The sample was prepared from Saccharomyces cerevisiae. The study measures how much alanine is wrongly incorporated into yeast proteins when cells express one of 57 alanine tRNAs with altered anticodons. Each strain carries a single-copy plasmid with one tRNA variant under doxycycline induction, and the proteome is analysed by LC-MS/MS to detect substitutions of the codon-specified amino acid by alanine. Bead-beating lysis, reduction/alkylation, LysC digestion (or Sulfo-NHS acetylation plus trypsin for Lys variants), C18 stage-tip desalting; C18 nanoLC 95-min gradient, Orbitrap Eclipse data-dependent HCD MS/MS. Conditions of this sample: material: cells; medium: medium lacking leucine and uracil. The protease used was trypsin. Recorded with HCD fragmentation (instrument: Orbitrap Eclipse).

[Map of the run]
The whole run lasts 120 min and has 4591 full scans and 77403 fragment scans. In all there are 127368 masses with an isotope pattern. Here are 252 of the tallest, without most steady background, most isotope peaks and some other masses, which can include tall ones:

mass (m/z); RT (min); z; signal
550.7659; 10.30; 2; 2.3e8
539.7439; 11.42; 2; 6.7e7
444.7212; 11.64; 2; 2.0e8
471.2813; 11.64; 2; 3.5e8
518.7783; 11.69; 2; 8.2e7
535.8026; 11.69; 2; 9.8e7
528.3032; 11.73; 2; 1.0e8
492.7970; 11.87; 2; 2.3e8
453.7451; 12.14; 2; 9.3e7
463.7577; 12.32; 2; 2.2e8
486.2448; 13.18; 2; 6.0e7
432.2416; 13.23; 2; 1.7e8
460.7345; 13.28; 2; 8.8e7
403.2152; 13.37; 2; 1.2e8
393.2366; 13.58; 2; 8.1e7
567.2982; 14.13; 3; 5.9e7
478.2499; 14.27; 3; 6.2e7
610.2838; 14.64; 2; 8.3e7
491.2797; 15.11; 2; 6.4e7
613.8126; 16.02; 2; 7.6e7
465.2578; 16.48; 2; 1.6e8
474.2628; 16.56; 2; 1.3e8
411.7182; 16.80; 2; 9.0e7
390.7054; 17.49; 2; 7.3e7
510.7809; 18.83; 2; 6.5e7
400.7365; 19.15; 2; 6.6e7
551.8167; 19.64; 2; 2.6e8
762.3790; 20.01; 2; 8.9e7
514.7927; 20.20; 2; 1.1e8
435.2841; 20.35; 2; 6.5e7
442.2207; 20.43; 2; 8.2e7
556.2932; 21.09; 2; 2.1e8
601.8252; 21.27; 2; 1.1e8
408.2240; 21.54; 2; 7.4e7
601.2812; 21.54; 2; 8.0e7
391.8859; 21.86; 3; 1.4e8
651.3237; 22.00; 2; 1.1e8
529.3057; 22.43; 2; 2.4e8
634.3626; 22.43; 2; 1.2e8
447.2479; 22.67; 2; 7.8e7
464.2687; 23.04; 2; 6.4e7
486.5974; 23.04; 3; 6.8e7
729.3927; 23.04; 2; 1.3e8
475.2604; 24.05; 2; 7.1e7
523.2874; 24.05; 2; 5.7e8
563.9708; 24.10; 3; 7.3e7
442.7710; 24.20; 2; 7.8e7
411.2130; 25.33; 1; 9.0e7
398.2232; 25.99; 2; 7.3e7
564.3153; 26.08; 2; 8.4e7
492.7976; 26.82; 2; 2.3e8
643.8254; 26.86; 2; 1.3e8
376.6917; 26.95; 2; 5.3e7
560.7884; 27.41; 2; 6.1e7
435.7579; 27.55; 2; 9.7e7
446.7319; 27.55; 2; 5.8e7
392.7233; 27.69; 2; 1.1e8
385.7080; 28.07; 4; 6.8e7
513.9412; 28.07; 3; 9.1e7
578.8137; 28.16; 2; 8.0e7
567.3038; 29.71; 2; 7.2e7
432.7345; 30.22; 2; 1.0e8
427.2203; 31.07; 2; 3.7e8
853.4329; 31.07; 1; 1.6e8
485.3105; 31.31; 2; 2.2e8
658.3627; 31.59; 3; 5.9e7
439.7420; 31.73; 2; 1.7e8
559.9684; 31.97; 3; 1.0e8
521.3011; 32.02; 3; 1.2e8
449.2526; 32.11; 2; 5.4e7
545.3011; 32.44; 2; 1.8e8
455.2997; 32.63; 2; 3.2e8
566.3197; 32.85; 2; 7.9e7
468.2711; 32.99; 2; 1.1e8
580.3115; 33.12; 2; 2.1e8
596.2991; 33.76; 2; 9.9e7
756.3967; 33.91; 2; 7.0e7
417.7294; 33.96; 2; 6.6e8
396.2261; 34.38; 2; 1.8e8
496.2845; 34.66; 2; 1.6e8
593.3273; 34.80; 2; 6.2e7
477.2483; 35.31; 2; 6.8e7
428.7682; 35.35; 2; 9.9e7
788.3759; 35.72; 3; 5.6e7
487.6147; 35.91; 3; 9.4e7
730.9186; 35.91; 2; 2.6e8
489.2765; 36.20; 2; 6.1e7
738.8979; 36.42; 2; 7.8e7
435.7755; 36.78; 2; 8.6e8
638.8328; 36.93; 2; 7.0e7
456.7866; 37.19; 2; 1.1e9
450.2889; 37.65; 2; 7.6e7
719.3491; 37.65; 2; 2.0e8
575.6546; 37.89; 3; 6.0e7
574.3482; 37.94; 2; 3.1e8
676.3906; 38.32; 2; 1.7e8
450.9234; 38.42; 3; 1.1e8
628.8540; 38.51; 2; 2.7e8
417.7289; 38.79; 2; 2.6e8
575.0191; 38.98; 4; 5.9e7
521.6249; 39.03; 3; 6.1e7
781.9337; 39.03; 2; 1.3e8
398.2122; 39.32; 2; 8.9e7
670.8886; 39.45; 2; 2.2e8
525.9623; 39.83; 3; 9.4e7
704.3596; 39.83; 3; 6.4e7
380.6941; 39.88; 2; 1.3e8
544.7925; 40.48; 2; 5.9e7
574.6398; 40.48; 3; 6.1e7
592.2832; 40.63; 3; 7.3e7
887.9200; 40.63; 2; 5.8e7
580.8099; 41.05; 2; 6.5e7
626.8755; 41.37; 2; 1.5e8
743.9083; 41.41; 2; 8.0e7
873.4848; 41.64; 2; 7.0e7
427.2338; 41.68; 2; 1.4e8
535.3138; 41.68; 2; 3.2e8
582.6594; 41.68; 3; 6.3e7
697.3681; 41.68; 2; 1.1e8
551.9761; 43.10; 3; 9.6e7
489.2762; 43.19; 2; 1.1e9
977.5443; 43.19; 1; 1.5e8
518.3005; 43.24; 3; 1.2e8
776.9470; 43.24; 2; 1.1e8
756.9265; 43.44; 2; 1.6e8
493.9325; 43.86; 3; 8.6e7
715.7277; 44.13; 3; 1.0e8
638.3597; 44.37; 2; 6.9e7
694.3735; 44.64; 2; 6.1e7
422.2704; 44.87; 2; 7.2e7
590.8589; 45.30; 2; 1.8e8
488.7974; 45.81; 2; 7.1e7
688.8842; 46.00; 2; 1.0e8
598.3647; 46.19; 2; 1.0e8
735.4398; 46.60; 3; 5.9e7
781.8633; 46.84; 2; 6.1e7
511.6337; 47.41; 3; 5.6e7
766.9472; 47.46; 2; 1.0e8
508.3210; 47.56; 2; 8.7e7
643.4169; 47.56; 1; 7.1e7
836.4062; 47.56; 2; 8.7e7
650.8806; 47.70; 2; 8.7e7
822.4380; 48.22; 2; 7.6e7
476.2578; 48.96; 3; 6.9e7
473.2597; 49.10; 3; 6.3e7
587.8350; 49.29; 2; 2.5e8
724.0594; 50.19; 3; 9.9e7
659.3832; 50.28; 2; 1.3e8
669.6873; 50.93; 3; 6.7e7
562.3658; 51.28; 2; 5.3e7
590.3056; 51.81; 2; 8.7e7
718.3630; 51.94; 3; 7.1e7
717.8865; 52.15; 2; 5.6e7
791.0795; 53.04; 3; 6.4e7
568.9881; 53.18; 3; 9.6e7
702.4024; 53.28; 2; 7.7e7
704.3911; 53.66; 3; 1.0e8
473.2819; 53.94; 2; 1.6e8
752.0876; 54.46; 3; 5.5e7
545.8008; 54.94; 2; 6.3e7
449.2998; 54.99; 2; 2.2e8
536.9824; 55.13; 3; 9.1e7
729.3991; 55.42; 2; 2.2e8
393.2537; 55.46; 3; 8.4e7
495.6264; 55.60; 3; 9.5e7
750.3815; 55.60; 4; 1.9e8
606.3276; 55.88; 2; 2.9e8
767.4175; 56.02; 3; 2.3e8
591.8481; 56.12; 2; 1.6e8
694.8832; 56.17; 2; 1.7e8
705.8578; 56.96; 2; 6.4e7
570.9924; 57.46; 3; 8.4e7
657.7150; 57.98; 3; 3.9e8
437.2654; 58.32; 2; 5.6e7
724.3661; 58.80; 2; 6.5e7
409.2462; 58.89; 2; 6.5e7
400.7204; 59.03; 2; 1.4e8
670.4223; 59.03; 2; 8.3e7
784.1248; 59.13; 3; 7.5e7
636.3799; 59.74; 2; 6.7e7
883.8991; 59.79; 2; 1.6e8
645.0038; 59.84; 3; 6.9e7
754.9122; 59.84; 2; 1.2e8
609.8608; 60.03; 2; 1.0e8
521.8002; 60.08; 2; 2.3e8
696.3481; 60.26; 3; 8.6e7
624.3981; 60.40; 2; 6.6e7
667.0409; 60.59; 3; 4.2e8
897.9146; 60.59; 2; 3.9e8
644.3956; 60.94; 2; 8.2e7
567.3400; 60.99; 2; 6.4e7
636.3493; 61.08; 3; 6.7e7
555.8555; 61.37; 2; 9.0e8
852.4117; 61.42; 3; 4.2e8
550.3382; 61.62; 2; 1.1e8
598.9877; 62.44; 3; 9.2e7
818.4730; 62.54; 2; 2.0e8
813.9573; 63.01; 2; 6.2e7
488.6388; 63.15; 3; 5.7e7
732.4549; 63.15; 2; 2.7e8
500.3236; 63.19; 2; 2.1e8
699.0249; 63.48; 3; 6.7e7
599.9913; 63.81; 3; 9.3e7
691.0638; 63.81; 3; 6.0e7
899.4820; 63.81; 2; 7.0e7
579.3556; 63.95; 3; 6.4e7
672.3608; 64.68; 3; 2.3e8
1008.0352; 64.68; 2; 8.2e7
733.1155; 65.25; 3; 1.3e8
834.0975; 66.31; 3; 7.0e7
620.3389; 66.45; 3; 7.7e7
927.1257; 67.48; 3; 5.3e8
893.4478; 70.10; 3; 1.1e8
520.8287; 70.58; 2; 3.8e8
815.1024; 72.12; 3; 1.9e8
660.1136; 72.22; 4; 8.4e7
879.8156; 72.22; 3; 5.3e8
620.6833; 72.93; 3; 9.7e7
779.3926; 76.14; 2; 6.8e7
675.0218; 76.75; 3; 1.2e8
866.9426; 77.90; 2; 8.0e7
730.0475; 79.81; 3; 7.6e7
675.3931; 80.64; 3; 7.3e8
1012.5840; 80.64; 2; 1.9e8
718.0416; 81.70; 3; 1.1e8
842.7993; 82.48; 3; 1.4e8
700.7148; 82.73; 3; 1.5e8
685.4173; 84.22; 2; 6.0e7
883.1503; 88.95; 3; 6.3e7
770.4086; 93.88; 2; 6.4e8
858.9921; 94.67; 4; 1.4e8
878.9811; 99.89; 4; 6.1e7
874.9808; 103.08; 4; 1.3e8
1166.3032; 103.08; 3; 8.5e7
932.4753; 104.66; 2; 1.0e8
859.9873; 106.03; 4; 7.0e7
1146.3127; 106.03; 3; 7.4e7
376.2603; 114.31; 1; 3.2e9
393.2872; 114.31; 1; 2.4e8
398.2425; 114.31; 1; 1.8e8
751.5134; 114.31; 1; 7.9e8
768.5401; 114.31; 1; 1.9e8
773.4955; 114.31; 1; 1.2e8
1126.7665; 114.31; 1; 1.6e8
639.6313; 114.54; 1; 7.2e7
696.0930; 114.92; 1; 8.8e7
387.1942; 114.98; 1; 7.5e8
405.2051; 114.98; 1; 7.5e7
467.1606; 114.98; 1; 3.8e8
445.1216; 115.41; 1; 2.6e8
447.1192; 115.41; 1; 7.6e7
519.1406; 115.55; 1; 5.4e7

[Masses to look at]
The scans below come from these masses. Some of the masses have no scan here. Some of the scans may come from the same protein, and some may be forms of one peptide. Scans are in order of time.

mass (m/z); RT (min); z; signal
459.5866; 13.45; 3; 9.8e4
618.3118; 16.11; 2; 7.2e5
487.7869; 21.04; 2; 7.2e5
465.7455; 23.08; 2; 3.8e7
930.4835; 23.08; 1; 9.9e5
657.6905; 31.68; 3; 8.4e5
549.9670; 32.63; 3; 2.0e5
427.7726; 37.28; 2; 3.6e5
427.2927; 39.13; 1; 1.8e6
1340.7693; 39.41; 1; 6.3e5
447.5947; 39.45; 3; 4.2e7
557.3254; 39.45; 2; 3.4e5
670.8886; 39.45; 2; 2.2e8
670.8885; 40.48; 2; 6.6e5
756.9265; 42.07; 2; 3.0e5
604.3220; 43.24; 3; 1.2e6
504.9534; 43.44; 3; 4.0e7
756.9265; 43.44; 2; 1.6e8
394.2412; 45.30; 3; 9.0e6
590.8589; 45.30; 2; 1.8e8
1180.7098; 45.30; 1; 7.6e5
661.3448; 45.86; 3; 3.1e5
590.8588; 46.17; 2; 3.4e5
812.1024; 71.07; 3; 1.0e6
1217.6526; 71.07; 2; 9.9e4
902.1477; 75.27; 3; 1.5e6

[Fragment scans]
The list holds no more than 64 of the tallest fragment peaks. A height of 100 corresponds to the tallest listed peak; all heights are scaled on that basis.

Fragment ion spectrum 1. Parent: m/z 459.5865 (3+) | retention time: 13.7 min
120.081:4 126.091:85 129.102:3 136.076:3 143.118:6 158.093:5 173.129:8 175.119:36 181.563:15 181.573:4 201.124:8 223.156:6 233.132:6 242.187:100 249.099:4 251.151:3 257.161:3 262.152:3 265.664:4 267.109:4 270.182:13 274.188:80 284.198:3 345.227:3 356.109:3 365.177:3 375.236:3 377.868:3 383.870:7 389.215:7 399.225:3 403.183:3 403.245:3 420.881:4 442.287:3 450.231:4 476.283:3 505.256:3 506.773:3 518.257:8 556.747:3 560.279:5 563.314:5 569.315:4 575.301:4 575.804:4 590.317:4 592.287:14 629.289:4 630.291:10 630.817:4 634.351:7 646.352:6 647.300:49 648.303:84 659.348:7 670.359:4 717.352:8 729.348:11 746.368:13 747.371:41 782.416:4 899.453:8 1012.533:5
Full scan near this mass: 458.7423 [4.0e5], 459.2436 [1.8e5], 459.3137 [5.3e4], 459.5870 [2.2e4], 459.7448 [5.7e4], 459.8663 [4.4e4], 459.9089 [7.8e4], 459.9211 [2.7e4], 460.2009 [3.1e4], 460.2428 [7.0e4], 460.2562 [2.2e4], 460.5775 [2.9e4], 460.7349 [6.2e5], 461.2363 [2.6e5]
Peak assignments: 175.119 = y1; 262.152 = y2; 375.236 = y3; 476.283 = y4; 563.314 = y5; 634.351 = y6; 403.183 = b3; 158.093 = y1-NH3; 249.099 = b2-NH3; 126.091 = Imm-K(ac)-NH3; 143.118 = Imm-K(ac)
Match: HQHIGK(ac)ASTISR
Estimated probability: 90%
Alternative assignments: nothing close
From: Large ribosomal subunit protein uL2B (RPL2B, P0CX46)

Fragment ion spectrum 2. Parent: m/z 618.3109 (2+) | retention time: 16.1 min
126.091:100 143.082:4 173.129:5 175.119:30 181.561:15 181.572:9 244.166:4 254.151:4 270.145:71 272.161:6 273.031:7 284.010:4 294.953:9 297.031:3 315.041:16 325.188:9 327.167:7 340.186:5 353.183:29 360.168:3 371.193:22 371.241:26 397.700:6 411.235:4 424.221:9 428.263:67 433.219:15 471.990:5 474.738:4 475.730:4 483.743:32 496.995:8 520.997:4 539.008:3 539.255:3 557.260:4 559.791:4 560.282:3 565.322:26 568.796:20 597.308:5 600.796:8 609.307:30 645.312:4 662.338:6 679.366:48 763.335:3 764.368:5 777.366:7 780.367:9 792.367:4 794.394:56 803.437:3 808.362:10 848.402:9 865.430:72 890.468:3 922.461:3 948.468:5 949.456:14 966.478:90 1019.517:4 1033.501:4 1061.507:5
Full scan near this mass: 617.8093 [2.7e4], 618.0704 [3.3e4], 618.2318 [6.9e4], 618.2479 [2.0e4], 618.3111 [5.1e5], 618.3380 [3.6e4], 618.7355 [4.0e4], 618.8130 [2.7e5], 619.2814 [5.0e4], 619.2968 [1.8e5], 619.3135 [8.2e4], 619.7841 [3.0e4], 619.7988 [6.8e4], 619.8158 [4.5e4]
Peak assignments: 175.119 = y1; 371.241 = y3; 428.263 = y4; 565.322 = y5; 679.366 = y6; 340.186 = y6^2; 794.394 = y7; 397.700 = y7^2; 865.430 = y8; 433.219 = y8^2; 966.478 = y9; 483.743 = y9^2; 568.796 = y10^2; 270.145 = b2; 371.193 = b3; 557.260 = b5; 808.362 = b7; 1061.507 = b10; 411.235 = y4-NH3; 662.338 = y6-NH3; 777.366 = y7-NH3; 848.402 = y8-NH3; 948.468 = y9-H2O; 949.456 = y9-NH3; 474.738 = y9-H2O^2; 559.791 = y10-H2O^2; 560.282 = y10-NH3^2; 353.183 = b3-H2O; 424.221 = b4-H2O; 780.367 = a7; 609.307 = precursor-H2O^2; 244.166 = internal-K(ac)T-CO; 254.151 = internal-GPV; 272.161 = internal-K(ac)T; 126.091 = Imm-K(ac)-NH3
Match: (ac)-GK(ac)TADNHGPVR
Estimated probability: 99%
Alternative assignments: nothing close
From: Diphosphoinositol polyphosphate phosphohydrolase DDP1 (DDP1, Q99321)

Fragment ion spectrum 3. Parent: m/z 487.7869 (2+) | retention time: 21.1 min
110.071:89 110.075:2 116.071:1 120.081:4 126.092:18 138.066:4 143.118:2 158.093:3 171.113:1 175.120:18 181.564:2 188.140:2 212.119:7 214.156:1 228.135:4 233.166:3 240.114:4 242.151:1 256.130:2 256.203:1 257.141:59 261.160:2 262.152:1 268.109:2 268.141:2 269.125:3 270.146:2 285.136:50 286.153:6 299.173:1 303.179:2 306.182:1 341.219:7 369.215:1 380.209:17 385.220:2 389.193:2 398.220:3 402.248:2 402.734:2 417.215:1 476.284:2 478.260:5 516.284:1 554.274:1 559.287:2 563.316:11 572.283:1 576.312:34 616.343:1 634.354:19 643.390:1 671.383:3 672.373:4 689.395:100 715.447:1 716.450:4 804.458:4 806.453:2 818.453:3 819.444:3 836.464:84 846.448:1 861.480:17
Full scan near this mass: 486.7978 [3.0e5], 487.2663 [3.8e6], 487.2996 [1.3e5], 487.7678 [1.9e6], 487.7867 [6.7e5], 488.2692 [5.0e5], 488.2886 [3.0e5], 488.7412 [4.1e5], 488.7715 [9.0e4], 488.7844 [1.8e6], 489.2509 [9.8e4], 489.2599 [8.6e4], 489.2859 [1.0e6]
Against scan 1, the neutral mass is about 402.18 Da lighter. Recurring here: that scan's y1, y2, y4, y5 and y6.
Peak assignments: 175.120 = y1; 262.152 = y2; 476.284 = y4; 563.316 = y5; 634.354 = y6; 804.458 = y7; 402.734 = y7^2; 861.480 = y8; 171.113 = b2; 341.219 = b3; 158.093 = y1-NH3; 616.343 = y6-H2O; 143.118 = a2; 126.092 = Imm-K(ac)-NH3
Match: IGK(ac)ASTISR
Estimated probability: 90%
Alternative assignments: nothing close
From: Large ribosomal subunit protein uL2B (RPL2B, P0CX46)

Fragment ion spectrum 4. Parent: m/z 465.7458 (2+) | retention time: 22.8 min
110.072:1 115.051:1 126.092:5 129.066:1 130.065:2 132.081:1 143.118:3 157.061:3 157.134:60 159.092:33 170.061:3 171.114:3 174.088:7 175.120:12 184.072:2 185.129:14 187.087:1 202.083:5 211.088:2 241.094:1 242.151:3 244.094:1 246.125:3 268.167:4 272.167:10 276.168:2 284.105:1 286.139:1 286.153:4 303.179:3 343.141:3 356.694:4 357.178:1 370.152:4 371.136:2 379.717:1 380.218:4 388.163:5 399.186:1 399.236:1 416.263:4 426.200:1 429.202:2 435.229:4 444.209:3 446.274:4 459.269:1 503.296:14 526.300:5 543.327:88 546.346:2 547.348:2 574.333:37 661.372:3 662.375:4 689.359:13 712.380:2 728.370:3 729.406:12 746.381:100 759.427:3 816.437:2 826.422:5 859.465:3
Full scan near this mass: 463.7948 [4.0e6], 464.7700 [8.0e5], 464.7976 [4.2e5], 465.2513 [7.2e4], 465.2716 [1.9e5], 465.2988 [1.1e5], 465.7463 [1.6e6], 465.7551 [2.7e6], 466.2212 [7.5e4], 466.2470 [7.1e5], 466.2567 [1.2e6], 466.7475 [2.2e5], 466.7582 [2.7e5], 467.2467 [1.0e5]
Peak assignments: 175.120 = y1; 276.168 = y2; 446.274 = y3; 543.327 = y4; 272.167 = y4^2; 729.406 = y5; 816.437 = y6; 202.083 = b2; 388.163 = b3; 526.300 = y4-NH3; 712.380 = y5-NH3; 356.694 = y5-NH3^2; 184.072 = b2-H2O; 370.152 = b3-H2O; 371.136 = b3-NH3; 174.088 = a2; 126.092 = Imm-K(ac)-NH3; 143.118 = Imm-K(ac); 159.092 = Imm-W
Match: NSWPK(ac)TR
Estimated probability: 99%
Alternative assignments: nothing close
From: Large ribosomal subunit protein uL2B (RPL2B, P0CX46)

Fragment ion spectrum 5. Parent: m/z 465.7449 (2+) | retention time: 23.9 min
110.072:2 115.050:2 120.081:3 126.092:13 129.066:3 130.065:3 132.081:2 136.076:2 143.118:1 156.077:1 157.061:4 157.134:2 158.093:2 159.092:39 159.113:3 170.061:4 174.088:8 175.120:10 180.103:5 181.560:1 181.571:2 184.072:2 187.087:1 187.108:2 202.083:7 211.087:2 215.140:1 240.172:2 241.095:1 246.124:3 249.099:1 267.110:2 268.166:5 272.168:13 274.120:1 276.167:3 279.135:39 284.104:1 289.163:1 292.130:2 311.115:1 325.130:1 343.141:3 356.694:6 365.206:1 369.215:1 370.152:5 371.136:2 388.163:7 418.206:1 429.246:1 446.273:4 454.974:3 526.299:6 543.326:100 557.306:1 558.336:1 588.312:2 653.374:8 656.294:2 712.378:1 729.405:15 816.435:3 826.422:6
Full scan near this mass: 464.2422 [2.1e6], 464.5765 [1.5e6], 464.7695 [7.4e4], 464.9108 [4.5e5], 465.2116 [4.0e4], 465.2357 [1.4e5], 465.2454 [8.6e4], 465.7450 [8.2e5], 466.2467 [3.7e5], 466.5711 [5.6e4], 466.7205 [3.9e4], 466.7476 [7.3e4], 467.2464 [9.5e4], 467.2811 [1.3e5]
The same precursor as scan 4. Recurring here: that scan's b3, y1, y2, y3, y4, y4^2, y5 and y6.
Peak assignments: 175.120 = y1; 276.167 = y2; 446.273 = y3; 543.326 = y4; 272.168 = y4^2; 729.405 = y5; 365.206 = y5^2; 816.435 = y6; 202.083 = b2; 388.163 = b3; 158.093 = y1-NH3; 429.246 = y3-NH3; 526.299 = y4-NH3; 712.378 = y5-NH3; 356.694 = y5-NH3^2; 184.072 = b2-H2O; 370.152 = b3-H2O; 371.136 = b3-NH3; 174.088 = a2; 240.172 = internal-PK(ac)-CO; 246.124 = internal-SW-CO; 268.166 = internal-PK(ac); 274.120 = internal-SW; 369.215 = internal-PK(ac)T; 126.092 = Imm-K(ac)-NH3; 143.118 = Imm-K(ac); 159.092 = Imm-W
Match: NSWPK(ac)TR
Estimated probability: 99%
Alternative assignments: nothing close
From: Large ribosomal subunit protein uL2B (RPL2B, P0CX46)

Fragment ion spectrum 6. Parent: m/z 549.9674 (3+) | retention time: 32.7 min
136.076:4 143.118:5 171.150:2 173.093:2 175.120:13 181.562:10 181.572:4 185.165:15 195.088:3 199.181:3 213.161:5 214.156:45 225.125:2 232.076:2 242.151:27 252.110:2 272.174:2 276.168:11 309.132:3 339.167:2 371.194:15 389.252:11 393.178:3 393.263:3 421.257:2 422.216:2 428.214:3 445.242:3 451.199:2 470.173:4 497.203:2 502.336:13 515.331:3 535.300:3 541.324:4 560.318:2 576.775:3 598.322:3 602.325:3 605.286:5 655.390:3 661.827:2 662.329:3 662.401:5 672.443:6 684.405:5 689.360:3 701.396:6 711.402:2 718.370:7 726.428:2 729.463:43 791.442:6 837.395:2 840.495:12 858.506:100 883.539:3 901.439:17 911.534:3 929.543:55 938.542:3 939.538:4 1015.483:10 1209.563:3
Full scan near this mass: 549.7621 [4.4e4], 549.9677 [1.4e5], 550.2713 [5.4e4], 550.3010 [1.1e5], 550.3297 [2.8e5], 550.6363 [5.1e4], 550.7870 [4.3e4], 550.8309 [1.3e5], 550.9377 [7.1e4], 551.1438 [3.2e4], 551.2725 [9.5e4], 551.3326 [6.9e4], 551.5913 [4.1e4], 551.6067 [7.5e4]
Peak assignments: 175.120 = y1; 276.168 = y2; 560.318 = y4; 689.360 = y5; 901.439 = y7; 1015.483 = y8; 576.775 = y9^2; 1209.563 = y10; 605.286 = y10^2; 661.827 = y11^2; 718.370 = y12^2; 213.161 = b2; 185.165 = a2; 143.118 = Imm-K(ac); 662.329 = y11^2 13C
Match: VIIIGHNPDENK(ac)TR
Estimated probability: 99%
Alternative assignments: nothing close
From: Large ribosomal subunit protein uL2B (RPL2B, P0CX46)

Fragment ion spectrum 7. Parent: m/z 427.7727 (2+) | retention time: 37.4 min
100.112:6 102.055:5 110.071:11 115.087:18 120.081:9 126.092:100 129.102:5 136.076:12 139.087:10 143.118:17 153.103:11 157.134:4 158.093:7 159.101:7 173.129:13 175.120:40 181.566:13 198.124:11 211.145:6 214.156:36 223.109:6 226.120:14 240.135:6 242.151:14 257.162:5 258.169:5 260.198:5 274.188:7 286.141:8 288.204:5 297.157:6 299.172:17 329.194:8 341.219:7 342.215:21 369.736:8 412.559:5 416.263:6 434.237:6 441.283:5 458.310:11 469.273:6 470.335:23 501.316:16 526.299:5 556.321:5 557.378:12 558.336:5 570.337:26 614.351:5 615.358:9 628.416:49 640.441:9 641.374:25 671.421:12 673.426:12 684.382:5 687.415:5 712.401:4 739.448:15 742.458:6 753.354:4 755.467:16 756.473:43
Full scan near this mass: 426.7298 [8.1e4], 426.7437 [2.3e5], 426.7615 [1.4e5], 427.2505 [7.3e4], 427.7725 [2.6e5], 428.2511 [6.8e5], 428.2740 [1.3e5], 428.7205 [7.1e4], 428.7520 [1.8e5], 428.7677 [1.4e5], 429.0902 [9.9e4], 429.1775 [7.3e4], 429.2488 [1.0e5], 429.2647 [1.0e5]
Peak assignments: 260.198 = y2; 470.335 = y4; 640.441 = y5; 755.467 = y6; 129.102 = y1-H2O; 126.092 = Imm-K(ac)-NH3; 143.118 = Imm-K(ac)
Match: VDK(ac)PLLK
Estimated probability: 90%
Alternative assignments: nothing close
From: Large ribosomal subunit protein uL2B (RPL2B, P0CX46)

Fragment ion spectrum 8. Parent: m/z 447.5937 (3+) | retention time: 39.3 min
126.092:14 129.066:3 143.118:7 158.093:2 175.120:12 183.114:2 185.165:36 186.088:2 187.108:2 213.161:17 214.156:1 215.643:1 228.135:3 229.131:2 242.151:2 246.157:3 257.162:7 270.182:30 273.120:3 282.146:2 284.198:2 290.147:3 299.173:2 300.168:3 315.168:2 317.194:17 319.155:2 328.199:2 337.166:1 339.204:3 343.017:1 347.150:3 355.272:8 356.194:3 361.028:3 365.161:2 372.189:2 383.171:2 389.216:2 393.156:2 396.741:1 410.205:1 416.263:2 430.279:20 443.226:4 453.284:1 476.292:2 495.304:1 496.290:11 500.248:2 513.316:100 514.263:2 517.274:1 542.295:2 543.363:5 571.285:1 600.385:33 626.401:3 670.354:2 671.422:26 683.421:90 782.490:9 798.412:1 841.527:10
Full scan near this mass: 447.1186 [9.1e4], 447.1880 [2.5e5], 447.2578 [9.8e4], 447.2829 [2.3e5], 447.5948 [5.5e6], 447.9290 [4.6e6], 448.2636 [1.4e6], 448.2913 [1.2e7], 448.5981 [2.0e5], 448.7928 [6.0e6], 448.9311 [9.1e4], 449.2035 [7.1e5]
Peak assignments: 175.120 = y1; 246.157 = y2; 317.194 = y3; 430.279 = y4; 215.643 = y4^2; 543.363 = y5; 600.385 = y6; 671.422 = y7; 841.527 = y8; 129.066 = b2; 228.135 = b3; 315.168 = b4; 372.189 = b5; 500.248 = b6; 670.354 = b7; 798.412 = b9; 158.093 = y1-NH3; 229.131 = y2-NH3; 300.168 = y3-NH3; 242.151 = internal-AGL; 273.120 = internal-SGQ; 284.198 = internal-GLI; 299.173 = internal-K(ac)AG; 356.194 = internal-GQK(ac); 443.226 = internal-SGQK(ac); 126.092 = Imm-K(ac)-NH3; 143.118 = Imm-K(ac)
Match: GAVSGQK(ac)AGLIAAR
Estimated probability: 99%
Alternative assignments: nothing close
From: Large ribosomal subunit protein uL2B (RPL2B, P0CX46)

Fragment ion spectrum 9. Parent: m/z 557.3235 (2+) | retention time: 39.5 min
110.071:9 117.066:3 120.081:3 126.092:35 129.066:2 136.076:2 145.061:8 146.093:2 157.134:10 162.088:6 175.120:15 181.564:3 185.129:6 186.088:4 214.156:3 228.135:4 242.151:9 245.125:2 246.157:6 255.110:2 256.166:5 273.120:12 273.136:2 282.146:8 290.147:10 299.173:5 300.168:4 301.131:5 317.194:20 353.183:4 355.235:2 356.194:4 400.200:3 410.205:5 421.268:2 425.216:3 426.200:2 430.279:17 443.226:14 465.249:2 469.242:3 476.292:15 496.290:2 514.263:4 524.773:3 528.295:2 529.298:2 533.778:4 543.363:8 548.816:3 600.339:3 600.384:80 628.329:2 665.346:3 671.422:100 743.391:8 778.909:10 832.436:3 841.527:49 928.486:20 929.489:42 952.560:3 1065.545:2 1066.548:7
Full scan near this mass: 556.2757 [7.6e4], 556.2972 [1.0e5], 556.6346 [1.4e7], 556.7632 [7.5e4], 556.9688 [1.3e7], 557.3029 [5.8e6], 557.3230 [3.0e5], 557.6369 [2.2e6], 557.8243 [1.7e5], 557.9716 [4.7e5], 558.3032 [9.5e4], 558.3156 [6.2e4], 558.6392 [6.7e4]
Compared with scan 8, this peptide measures about 227.13 Da lighter. The two peak together, so the shorter may have broken off the longer in the ion source. Shared peaks include that scan's y1, y2, y3, y4, y5, y6, y7 and y8. Shifted by that mass: that scan's b5 to 145.061 (b2 here), b6 to 273.120 (b3 here), b7 to 443.226 (b4 here).
Peak assignments: 175.120 = y1; 246.157 = y2; 317.194 = y3; 430.279 = y4; 543.363 = y5; 600.384 = y6; 671.422 = y7; 841.527 = y8; 421.268 = y8^2; 145.061 = b2; 273.120 = b3; 443.226 = b4; 514.263 = b5; 300.168 = y3-NH3; 952.560 = y9-NH3; 255.110 = b3-H2O; 425.216 = b4-H2O; 426.200 = b4-NH3; 117.066 = a2; 245.125 = a3; 548.816 = precursor-NH3^2; 129.066 = internal-AG; 157.134 = internal-IA-CO; 185.129 = internal-IA; 186.088 = internal-GQ; 214.156 = internal-K(ac)A-CO; 242.151 = internal-K(ac)A; 256.166 = internal-IAA; 299.173 = internal-QK(ac); 355.235 = internal-AGLI; 356.194 = internal-GQK(ac); 126.092 = Imm-K(ac)-NH3
Match: SGQK(ac)AGLIAAR
Estimated probability: 99%
Alternative assignments: nothing close
From: Large ribosomal subunit protein uL2B (RPL2B, P0CX46)

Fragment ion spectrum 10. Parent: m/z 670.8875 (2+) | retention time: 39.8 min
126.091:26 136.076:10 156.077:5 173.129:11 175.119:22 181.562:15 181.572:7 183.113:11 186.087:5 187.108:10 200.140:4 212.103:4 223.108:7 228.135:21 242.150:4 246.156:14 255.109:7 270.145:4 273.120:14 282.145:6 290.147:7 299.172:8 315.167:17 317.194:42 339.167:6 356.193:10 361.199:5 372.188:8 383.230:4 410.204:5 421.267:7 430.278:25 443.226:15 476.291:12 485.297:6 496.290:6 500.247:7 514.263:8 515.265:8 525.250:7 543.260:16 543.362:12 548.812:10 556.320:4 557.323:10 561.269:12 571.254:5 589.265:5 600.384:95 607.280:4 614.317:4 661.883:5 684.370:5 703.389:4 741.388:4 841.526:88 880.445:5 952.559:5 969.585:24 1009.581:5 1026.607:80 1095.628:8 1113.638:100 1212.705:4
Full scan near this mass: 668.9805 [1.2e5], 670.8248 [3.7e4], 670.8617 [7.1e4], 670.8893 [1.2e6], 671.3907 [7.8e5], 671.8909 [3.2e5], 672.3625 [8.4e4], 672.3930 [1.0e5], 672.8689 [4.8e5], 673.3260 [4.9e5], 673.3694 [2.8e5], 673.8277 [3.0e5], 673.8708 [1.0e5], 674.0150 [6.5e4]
The same neutral mass as scan 8, in a different charge state. Recurring here: that scan's b6, y1, y2, y3, y4, y5, y6 and y8.
Peak assignments: 175.119 = y1; 246.156 = y2; 317.194 = y3; 430.278 = y4; 543.362 = y5; 600.384 = y6; 841.526 = y8; 421.267 = y8^2; 969.585 = y9; 485.297 = y9^2; 1026.607 = y10; 1113.638 = y11; 557.323 = y11^2; 1212.705 = y12; 228.135 = b3; 315.167 = b4; 372.188 = b5; 500.247 = b6; 741.388 = b8; 952.559 = y9-NH3; 1009.581 = y10-NH3; 548.812 = y11-NH3^2; 200.140 = a3; 661.883 = precursor-H2O^2; 186.087 = internal-GQ; 187.108 = internal-VS; 242.150 = internal-K(ac)A; 255.109 = internal-SGQ-H2O; 273.120 = internal-SGQ; 299.172 = internal-QK(ac); 356.193 = internal-GQK(ac); 443.226 = internal-SGQK(ac); 126.091 = Imm-K(ac)-NH3
Match: GAVSGQK(ac)AGLIAAR
Estimated probability: 99%
Alternative assignments: nothing close
From: Large ribosomal subunit protein uL2B (RPL2B, P0CX46)

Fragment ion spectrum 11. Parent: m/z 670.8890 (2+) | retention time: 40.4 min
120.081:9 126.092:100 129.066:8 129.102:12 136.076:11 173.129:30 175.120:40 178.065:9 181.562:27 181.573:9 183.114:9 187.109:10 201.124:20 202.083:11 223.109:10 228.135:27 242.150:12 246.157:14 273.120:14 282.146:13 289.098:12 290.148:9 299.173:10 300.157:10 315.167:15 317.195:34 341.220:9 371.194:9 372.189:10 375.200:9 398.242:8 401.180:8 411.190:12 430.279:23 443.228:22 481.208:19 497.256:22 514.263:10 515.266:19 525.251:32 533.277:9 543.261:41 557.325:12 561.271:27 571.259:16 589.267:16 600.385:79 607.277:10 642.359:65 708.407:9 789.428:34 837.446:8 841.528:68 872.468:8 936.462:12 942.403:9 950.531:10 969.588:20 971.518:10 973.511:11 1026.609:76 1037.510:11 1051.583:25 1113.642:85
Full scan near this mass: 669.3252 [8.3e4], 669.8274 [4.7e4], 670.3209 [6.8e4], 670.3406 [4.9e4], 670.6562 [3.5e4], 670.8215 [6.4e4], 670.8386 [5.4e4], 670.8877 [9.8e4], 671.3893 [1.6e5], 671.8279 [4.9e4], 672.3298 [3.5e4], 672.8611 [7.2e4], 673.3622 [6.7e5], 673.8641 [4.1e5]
Same precursor as scan 10. Recurring here: scan 10's y3, y4, y6, y8, y9, y10, y11 and y11^2.
Peak assignments: 175.120 = y1; 246.157 = y2; 317.195 = y3; 430.279 = y4; 600.385 = y6; 841.528 = y8; 969.588 = y9; 1026.609 = y10; 1113.642 = y11; 557.325 = y11^2; 129.066 = b2; 228.135 = b3; 315.167 = b4; 372.189 = b5; 242.150 = internal-AGL; 273.120 = internal-SGQ; 299.173 = internal-K(ac)AG; 443.228 = internal-SGQK(ac); 126.092 = Imm-K(ac)-NH3
Match: GAVSGQK(ac)AGLIAAR
Estimated probability: 99%
Alternative assignments: nothing close
From: Large ribosomal subunit protein uL2B (RPL2B, P0CX46)

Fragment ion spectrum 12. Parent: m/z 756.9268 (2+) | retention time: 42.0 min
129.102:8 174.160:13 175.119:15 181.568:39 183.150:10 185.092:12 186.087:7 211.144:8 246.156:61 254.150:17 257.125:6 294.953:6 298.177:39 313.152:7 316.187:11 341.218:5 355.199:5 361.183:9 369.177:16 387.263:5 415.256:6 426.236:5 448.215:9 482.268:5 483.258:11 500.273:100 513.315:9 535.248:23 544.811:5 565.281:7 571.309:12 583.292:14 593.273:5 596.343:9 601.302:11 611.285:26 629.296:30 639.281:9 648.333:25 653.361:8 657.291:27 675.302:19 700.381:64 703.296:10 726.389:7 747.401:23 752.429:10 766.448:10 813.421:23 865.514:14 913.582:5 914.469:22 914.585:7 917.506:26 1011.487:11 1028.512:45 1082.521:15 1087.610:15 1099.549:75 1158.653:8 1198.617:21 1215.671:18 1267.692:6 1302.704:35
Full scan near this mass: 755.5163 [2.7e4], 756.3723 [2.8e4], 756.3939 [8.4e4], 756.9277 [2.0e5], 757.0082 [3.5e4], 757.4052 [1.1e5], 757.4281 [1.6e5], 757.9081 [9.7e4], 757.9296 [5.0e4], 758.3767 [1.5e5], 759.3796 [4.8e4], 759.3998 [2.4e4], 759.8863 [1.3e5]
Peak assignments: 175.119 = y1; 246.156 = y2; 361.183 = y3; 448.215 = y4; 535.248 = y5; 648.333 = y6; 747.401 = y7; 917.506 = y8; 1087.610 = y9; 1158.653 = y10; 1215.671 = y11; 1302.704 = y12; 700.381 = y13^2; 211.144 = b2; 298.177 = b3; 355.199 = b4; 426.236 = b5; 596.343 = b6; 766.448 = b7; 865.514 = b8; 1267.692 = b12; 571.309 = y10-NH3^2; 183.150 = a2; 313.152 = internal-PSGA; 483.258 = internal-PSGAK(ac); 653.361 = internal-PSGAK(ac)K(ac)
Match: LPSGAK(ac)K(ac)VISSDAR
Estimated probability: 90%
Alternative assignments: nothing close
From: Large ribosomal subunit protein uL2B (RPL2B, P0CX46)

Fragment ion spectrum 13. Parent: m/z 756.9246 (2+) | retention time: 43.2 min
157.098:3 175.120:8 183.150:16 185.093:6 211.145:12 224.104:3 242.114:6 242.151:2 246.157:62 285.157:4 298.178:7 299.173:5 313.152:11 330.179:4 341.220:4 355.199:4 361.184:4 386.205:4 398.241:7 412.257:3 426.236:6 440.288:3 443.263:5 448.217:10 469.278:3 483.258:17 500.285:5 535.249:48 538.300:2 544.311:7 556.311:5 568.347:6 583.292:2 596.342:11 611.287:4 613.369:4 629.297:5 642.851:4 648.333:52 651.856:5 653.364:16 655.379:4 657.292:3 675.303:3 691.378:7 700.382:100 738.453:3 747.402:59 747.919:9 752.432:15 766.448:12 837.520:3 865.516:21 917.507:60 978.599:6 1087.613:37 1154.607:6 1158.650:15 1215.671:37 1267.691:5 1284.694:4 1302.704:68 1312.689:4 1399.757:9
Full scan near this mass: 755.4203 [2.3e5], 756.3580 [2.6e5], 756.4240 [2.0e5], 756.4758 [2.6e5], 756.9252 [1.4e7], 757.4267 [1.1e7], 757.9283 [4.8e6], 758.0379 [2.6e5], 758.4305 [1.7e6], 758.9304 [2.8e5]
Same precursor as scan 12. Recurring here: that scan's y6, y7, y8, y9, y10, y11, y12 and y13^2.
Peak assignments: 175.120 = y1; 246.157 = y2; 361.184 = y3; 448.217 = y4; 535.249 = y5; 648.333 = y6; 747.402 = y7; 917.507 = y8; 1087.613 = y9; 544.311 = y9^2; 1158.650 = y10; 1215.671 = y11; 1302.704 = y12; 651.856 = y12^2; 1399.757 = y13; 700.382 = y13^2; 211.145 = b2; 298.178 = b3; 355.199 = b4; 426.236 = b5; 596.342 = b6; 766.448 = b7; 865.516 = b8; 978.599 = b9; 1267.691 = b12; 1284.694 = y12-H2O; 642.851 = y12-H2O^2; 691.378 = y13-H2O^2; 183.150 = a2; 398.241 = a5; 568.347 = a6; 738.453 = a7; 837.520 = a8; 747.919 = precursor-H2O^2; 157.098 = internal-PS-CO; 185.093 = internal-PS; 224.104 = internal-PSG-H2O; 242.114 = internal-PSG; 242.151 = internal-AK(ac); 299.173 = internal-GAK(ac); 313.152 = internal-PSGA; 341.220 = internal-K(ac)K(ac); 386.205 = internal-SGAK(ac); 412.257 = internal-AK(ac)K(ac); 440.288 = internal-K(ac)K(ac)V; 469.278 = internal-GAK(ac)K(ac); 483.258 = internal-PSGAK(ac); 653.364 = internal-PSGAK(ac)K(ac)
Match: LPSGAK(ac)K(ac)VISSDAR
Estimated probability: 90%
Alternative assignments: nothing close
From: Large ribosomal subunit protein uL2B (RPL2B, P0CX46)

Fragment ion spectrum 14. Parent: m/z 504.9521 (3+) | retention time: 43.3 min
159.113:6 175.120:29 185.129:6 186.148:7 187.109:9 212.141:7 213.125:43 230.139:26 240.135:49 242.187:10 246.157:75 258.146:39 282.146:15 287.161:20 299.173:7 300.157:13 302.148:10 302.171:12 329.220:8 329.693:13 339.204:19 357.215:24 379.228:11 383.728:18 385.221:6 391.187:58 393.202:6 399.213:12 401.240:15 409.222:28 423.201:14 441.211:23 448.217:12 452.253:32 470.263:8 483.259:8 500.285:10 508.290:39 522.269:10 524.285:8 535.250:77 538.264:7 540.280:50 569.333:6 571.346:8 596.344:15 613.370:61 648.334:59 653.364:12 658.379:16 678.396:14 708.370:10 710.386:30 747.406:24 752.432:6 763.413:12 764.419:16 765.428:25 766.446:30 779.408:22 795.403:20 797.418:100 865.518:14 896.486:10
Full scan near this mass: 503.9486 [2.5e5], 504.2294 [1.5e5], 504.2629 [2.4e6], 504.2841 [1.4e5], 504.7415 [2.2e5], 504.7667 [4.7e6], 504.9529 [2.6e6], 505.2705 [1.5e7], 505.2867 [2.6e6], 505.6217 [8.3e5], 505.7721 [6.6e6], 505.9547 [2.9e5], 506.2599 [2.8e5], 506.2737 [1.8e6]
The same neutral mass as scan 13, in a different charge state and at about the same time. Shared peaks include that scan's b7, b8, y1, y2, y4, y5, y6 and y7.
Peak assignments: 175.120 = y1; 246.157 = y2; 448.217 = y4; 535.250 = y5; 648.334 = y6; 747.406 = y7; 596.344 = b6; 766.446 = b7; 383.728 = b7^2; 865.518 = b8; 299.173 = internal-GAK(ac); 483.259 = internal-PSGAK(ac); 653.364 = internal-PSGAK(ac)K(ac)
Match: LPSGAK(ac)K(ac)VISSDAR
Estimated probability: 80%
Alternative assignments: nothing close
From: Large ribosomal subunit protein uL2B (RPL2B, P0CX46), if the peptide is right

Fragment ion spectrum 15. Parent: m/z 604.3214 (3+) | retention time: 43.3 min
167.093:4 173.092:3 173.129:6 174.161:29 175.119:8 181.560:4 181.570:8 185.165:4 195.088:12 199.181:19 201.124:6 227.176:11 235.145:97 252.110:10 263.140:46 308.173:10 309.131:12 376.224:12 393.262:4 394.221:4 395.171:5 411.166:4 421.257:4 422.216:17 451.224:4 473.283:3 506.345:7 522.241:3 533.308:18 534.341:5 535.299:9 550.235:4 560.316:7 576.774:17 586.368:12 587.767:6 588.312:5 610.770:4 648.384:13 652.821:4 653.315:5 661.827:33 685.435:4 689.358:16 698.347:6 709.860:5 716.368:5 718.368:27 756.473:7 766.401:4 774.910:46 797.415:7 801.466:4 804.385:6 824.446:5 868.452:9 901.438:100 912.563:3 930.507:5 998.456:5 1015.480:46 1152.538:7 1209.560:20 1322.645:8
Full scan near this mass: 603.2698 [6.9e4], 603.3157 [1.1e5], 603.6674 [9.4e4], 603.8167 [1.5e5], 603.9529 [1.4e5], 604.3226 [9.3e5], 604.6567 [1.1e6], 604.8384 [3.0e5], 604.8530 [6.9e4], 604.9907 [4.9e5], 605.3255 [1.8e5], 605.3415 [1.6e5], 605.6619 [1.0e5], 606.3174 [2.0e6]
Against scan 6, the neutral mass is about 163.06 Da heavier. The peaks in common include that scan's y4, y5, y7, y8, y9^2, y10, y11^2 and y12^2. Moved by the same mass: scan 6's b2 to 376.224 (b3 here).
Peak assignments: 175.119 = y1; 560.316 = y4; 689.358 = y5; 804.385 = y6; 901.438 = y7; 451.224 = y7^2; 1015.480 = y8; 1152.538 = y9; 576.774 = y9^2; 1209.560 = y10; 1322.645 = y11; 661.827 = y11^2; 718.368 = y12^2; 774.910 = y13^2; 824.446 = y14^2; 263.140 = b2; 376.224 = b3; 998.456 = y8-NH3; 652.821 = y11-H2O^2; 653.315 = y11-NH3^2; 709.860 = y12-NH3^2; 766.401 = y13-NH3^2; 235.145 = a2; 167.093 = internal-GH-CO; 195.088 = internal-GH; 199.181 = internal-II-CO; 227.176 = internal-II; 252.110 = internal-HN; 308.173 = internal-IGH; 309.131 = internal-GHN; 421.257 = internal-IIGH; 422.216 = internal-IGHN
Match: YVIIIGHNPDENK(ac)TR
Estimated probability: 99%
Alternative assignments: nothing close
From: Large ribosomal subunit protein uL2B (RPL2B, P0CX46)

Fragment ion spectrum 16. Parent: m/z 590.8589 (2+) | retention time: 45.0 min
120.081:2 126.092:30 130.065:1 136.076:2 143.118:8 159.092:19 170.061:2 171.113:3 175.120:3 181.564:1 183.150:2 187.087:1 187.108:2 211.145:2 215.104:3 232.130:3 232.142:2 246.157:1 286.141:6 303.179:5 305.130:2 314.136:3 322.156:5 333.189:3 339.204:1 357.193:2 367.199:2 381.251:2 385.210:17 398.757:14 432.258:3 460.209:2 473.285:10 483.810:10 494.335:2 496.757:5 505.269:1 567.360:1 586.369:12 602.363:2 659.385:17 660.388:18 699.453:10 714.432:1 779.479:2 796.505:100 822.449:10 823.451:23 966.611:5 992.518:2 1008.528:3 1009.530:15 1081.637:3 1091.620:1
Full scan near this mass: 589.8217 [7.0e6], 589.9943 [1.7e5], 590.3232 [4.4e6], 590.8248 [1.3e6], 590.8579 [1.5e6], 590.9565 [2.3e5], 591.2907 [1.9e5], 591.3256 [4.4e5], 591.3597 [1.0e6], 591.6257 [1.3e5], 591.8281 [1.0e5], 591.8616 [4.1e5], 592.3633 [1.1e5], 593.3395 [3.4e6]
Against scan 7, this peptide measures about 326.17 Da heavier. Moved by the same mass: scan 7's y2 to 586.369 (y5 here), y4 to 796.505 (y7 here), y5 to 966.611 (y8 here), y6 to 1081.637 (y9 here).
Peak assignments: 175.120 = y1; 232.142 = y2; 303.179 = y3; 473.285 = y4; 586.369 = y5; 699.453 = y6; 796.505 = y7; 398.757 = y7^2; 966.611 = y8; 483.810 = y8^2; 1081.637 = y9; 215.104 = b2; 385.210 = b3; 779.479 = y7-NH3; 367.199 = b3-H2O; 187.108 = a2; 183.150 = internal-PL-CO; 211.145 = internal-PL; 286.141 = internal-DK(ac); 381.251 = internal-K(ac)PL; 494.335 = internal-K(ac)PLL; 126.092 = Imm-K(ac)-NH3; 143.118 = Imm-K(ac)
Match: VDK(ac)PLLK(ac)AGR
Estimated probability: 90%
Alternative assignments: nothing close
From: Large ribosomal subunit protein uL2B (RPL2B, P0CX46)

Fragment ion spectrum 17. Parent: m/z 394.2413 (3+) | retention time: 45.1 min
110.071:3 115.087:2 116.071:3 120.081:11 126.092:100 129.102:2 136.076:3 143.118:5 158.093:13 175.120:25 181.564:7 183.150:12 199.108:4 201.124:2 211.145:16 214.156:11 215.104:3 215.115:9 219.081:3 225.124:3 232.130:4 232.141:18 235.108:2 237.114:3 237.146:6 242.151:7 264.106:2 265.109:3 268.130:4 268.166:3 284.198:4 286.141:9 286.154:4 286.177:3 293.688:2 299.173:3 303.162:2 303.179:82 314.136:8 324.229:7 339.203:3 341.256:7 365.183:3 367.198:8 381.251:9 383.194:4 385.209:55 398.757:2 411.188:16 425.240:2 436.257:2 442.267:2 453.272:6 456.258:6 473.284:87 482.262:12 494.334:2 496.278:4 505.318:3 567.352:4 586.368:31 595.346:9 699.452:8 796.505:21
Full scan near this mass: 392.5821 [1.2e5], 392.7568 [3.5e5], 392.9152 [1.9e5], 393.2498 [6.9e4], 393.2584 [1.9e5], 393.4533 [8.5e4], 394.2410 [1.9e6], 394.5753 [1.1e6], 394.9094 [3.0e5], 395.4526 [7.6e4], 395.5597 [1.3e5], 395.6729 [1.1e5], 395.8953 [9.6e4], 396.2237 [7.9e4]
The same neutral mass as scan 16, in a different charge state and at about the same time. Recurring here: that scan's y1, y2, y3, y4, y5, y6, y7 and y7^2.
Peak assignments: 175.120 = y1; 232.141 = y2; 303.179 = y3; 473.284 = y4; 237.146 = y4^2; 586.368 = y5; 293.688 = y5^2; 699.452 = y6; 796.505 = y7; 398.757 = y7^2; 215.104 = b2; 385.209 = b3; 482.262 = b4; 595.346 = b5; 158.093 = y1-NH3; 215.115 = y2-NH3; 286.154 = y3-NH3; 456.258 = y4-NH3; 367.198 = b3-H2O; 567.352 = a5; 183.150 = internal-PL-CO; 211.145 = internal-PL; 214.156 = internal-K(ac)A-CO; 242.151 = internal-K(ac)A; 268.166 = internal-K(ac)P; 284.198 = internal-LK(ac); 286.141 = internal-DK(ac); 299.173 = internal-K(ac)AG; 324.229 = internal-PLL; 381.251 = internal-K(ac)PL; 383.194 = internal-DK(ac)P; 494.334 = internal-K(ac)PLL; 496.278 = internal-DK(ac)PL; 126.092 = Imm-K(ac)-NH3; 143.118 = Imm-K(ac)
Match: VDK(ac)PLLK(ac)AGR
Estimated probability: 90%
Alternative assignments: nothing close
From: Large ribosomal subunit protein uL2B (RPL2B, P0CX46)

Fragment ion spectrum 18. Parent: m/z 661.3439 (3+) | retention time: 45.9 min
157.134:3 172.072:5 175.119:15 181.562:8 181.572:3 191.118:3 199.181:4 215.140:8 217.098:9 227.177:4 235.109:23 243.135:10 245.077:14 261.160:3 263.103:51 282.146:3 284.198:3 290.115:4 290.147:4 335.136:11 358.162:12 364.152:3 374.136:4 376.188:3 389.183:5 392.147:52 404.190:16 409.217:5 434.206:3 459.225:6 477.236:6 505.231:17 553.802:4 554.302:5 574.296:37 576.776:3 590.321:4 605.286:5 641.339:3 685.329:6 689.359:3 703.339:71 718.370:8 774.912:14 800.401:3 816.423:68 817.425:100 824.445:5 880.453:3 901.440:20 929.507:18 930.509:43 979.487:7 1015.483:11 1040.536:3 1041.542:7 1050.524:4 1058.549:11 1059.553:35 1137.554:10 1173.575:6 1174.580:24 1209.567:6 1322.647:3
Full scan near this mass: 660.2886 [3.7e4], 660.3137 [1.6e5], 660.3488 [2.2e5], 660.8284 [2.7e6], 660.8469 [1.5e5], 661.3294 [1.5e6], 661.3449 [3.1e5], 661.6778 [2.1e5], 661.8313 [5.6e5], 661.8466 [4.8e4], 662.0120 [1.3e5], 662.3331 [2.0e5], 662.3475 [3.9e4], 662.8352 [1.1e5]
Relative to scan 15, the neutral mass is about 171.07 Da heavier. Shared peaks include scan 15's y7, y8, y9^2, y10, y11, y12^2, y13^2 and y14^2. Shifted by that mass: that scan's b2 to 434.206 (b4 here).
Peak assignments: 175.119 = y1; 689.359 = y5; 901.440 = y7; 1015.483 = y8; 576.776 = y9^2; 1209.567 = y10; 605.286 = y10^2; 1322.647 = y11; 718.370 = y12^2; 774.912 = y13^2; 824.445 = y14^2; 172.072 = b2; 335.136 = b3; 434.206 = b4; 703.339 = b13-NH3^2; 284.198 = internal-IIG
Match: GNYVIIIGHNPDENK(ac)TR
Estimated probability: 99%
Alternative assignments: nothing close
From: Large ribosomal subunit protein uL2B (RPL2B, P0CX46)

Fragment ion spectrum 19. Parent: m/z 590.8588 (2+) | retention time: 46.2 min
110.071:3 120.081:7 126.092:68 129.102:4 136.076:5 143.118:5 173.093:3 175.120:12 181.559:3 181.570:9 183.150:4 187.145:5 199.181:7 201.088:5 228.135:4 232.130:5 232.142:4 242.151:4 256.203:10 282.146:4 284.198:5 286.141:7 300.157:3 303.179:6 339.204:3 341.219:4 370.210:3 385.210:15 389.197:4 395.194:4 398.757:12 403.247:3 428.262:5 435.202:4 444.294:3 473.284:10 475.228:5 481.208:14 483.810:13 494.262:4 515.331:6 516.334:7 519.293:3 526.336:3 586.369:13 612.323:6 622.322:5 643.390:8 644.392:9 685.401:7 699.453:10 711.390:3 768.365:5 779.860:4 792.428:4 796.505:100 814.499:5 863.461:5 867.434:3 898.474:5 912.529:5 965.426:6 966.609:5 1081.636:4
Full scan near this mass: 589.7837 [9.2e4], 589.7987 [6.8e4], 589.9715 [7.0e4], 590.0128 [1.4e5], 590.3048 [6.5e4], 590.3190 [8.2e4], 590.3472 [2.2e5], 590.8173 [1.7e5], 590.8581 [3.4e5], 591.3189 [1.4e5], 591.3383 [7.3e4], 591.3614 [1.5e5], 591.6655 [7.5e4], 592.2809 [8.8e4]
Same precursor as scan 16. Recurring here: scan 16's y4, y5, y6, y7, y7^2, y8, y8^2 and y9.
Peak assignments: 175.120 = y1; 232.142 = y2; 303.179 = y3; 473.284 = y4; 586.369 = y5; 699.453 = y6; 796.505 = y7; 398.757 = y7^2; 966.609 = y8; 483.810 = y8^2; 1081.636 = y9; 385.210 = b3; 126.092 = Imm-K(ac)-NH3; 143.118 = Imm-K(ac)
Match: VDK(ac)PLLK(ac)AGR
Estimated probability: 90%
Alternative assignments: nothing close
From: Large ribosomal subunit protein uL2B (RPL2B, P0CX46)

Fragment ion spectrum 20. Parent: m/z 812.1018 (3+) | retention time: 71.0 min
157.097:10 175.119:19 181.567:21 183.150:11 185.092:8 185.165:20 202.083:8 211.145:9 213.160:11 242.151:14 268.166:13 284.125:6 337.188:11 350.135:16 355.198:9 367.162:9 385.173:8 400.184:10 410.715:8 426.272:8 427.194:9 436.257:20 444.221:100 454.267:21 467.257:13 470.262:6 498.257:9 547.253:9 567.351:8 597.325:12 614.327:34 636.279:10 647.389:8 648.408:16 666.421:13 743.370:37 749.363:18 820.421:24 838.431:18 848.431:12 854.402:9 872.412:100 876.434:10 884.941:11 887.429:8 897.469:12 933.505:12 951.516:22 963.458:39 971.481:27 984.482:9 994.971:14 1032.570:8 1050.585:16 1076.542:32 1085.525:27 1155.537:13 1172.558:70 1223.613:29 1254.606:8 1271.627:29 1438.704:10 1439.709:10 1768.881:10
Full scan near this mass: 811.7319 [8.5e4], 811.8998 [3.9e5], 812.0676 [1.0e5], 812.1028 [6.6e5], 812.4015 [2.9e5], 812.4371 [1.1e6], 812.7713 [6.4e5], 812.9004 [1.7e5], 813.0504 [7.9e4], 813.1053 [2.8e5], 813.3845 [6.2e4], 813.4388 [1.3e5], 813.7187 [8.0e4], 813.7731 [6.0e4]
Peak assignments: 175.119 = y1; 444.221 = y4; 614.327 = y5; 743.370 = y6; 872.412 = y7; 971.481 = y8; 1085.525 = y9; 1172.558 = y10; 1271.627 = y11; 1768.881 = y16; 884.941 = y16^2; 213.160 = b2; 567.351 = b6; 666.421 = b7; 1050.585 = b11; 427.194 = y4-NH3; 854.402 = y7-H2O; 1155.537 = y10-NH3; 1254.606 = y11-NH3; 876.434 = y16-NH3^2; 648.408 = b7-H2O; 1032.570 = b11-H2O; 185.165 = a2; 183.150 = internal-LP-CO; 202.083 = internal-SN; 211.145 = internal-LP; 268.166 = internal-K(ac)P; 284.125 = internal-PEG; 355.198 = internal-PLGS; 385.173 = internal-PEGT; 454.267 = internal-PLGSV; 498.257 = internal-PEGTI; 597.325 = internal-PEGTIV
Match: VLPLGSVPEGTIVSNVEEK(ac)PGDR
Estimated probability: 99%
Alternative assignments: nothing close
From: Large ribosomal subunit protein uL2B (RPL2B, P0CX46)

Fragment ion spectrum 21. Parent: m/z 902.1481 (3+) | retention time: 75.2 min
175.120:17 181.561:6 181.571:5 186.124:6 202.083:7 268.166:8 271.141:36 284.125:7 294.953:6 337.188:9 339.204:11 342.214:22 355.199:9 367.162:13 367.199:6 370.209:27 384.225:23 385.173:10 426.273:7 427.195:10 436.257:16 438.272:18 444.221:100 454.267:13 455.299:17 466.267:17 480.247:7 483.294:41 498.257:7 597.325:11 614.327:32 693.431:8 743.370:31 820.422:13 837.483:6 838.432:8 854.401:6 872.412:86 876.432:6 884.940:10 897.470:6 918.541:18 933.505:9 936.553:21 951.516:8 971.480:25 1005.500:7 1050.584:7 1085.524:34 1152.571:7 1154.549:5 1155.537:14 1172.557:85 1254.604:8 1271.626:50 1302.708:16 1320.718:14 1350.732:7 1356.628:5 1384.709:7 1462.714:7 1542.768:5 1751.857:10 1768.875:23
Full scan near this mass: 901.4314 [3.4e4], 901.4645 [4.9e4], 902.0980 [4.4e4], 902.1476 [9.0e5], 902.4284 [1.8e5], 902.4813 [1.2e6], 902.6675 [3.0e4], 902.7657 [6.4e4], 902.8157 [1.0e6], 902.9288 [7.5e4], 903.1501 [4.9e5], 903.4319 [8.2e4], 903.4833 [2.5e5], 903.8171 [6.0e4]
Relative to scan 20, the neutral mass is about 270.14 Da heavier. The peaks in common include that scan's y6, y7, y8, y9, y10, y11, y16 and y16^2. Shifted by that mass: that scan's b2 to 483.294 (b5 here), b6 to 837.483 (b9 here), b7 to 936.553 (b10 here), b11 to 1320.718 (b14 here).
Peak assignments: 175.120 = y1; 444.221 = y4; 614.327 = y5; 743.370 = y6; 872.412 = y7; 971.480 = y8; 1085.524 = y9; 1172.557 = y10; 1271.626 = y11; 1384.709 = y12; 1542.768 = y14; 1768.875 = y16; 884.940 = y16^2; 271.141 = b3; 370.209 = b4; 483.294 = b5; 693.431 = b7; 837.483 = b9; 936.553 = b10; 1320.718 = b14; 427.195 = y4-NH3; 854.401 = y7-H2O; 1154.549 = y10-H2O; 1155.537 = y10-NH3; 1254.604 = y11-NH3; 1751.857 = y16-NH3; 876.432 = y16-NH3^2; 466.267 = b5-NH3; 918.541 = b10-H2O; 1302.708 = b14-H2O; 342.214 = a4; 455.299 = a5; 202.083 = internal-SN; 268.166 = internal-K(ac)P; 284.125 = internal-PEG; 355.199 = internal-PLGS; 384.225 = internal-GNVL; 385.173 = internal-PEGT; 454.267 = internal-PLGSV; 498.257 = internal-PEGTI; 597.325 = internal-PEGTIV
Match: VGNVLPLGSVPEGTIVSNVEEK(ac)PGDR
Estimated probability: 99%
Alternative assignments: nothing close
From: Large ribosomal subunit protein uL2B (RPL2B, P0CX46)

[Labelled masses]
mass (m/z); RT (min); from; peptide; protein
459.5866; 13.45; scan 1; HQHIGK(ac)ASTISR; RPL2B
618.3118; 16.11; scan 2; (ac)-GK(ac)TADNHGPVR; DDP1
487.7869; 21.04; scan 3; IGK(ac)ASTISR; RPL2B
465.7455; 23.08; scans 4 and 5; NSWPK(ac)TR; RPL2B
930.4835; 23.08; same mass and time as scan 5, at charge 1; NSWPK(ac)TR; RPL2B
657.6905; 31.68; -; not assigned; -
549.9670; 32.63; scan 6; VIIIGHNPDENK(ac)TR; RPL2B
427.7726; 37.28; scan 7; VDK(ac)PLLK; RPL2B
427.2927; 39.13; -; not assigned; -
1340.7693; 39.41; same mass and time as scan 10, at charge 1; GAVSGQK(ac)AGLIAAR; RPL2B
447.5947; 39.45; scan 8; GAVSGQK(ac)AGLIAAR; RPL2B
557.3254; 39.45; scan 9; SGQK(ac)AGLIAAR; RPL2B
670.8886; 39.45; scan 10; GAVSGQK(ac)AGLIAAR; RPL2B
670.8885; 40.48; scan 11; GAVSGQK(ac)AGLIAAR; RPL2B
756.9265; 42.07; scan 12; LPSGAK(ac)K(ac)VISSDAR; RPL2B
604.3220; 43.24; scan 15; YVIIIGHNPDENK(ac)TR; RPL2B
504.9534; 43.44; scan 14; LPSGAK(ac)K(ac)VISSDAR (uncertain); RPL2B, if the peptide is right
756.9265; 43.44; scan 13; LPSGAK(ac)K(ac)VISSDAR; RPL2B
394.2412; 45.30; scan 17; VDK(ac)PLLK(ac)AGR; RPL2B
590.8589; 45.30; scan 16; VDK(ac)PLLK(ac)AGR; RPL2B
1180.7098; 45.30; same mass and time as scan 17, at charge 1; VDK(ac)PLLK(ac)AGR; RPL2B
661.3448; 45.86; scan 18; GNYVIIIGHNPDENK(ac)TR; RPL2B
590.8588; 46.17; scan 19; VDK(ac)PLLK(ac)AGR; RPL2B
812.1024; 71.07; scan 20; VLPLGSVPEGTIVSNVEEK(ac)PGDR; RPL2B
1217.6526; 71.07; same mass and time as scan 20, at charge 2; VLPLGSVPEGTIVSNVEEK(ac)PGDR; RPL2B
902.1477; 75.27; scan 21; VGNVLPLGSVPEGTIVSNVEEK(ac)PGDR; RPL2B

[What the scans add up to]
- Scans 1, 3, 4, 5, 6, 7, 8, 9, 10, 11, 12, 13, 15, 16, 17, 18, 19, 20 and 21: 13 peptides of Large ribosomal subunit protein uL2B (RPL2B, P0CX46). These scans cover residues 98-123, 131-147, 150-163, 175-184, 194-200 and 216-241 of its 254 residues. Scan 14 may belong here too.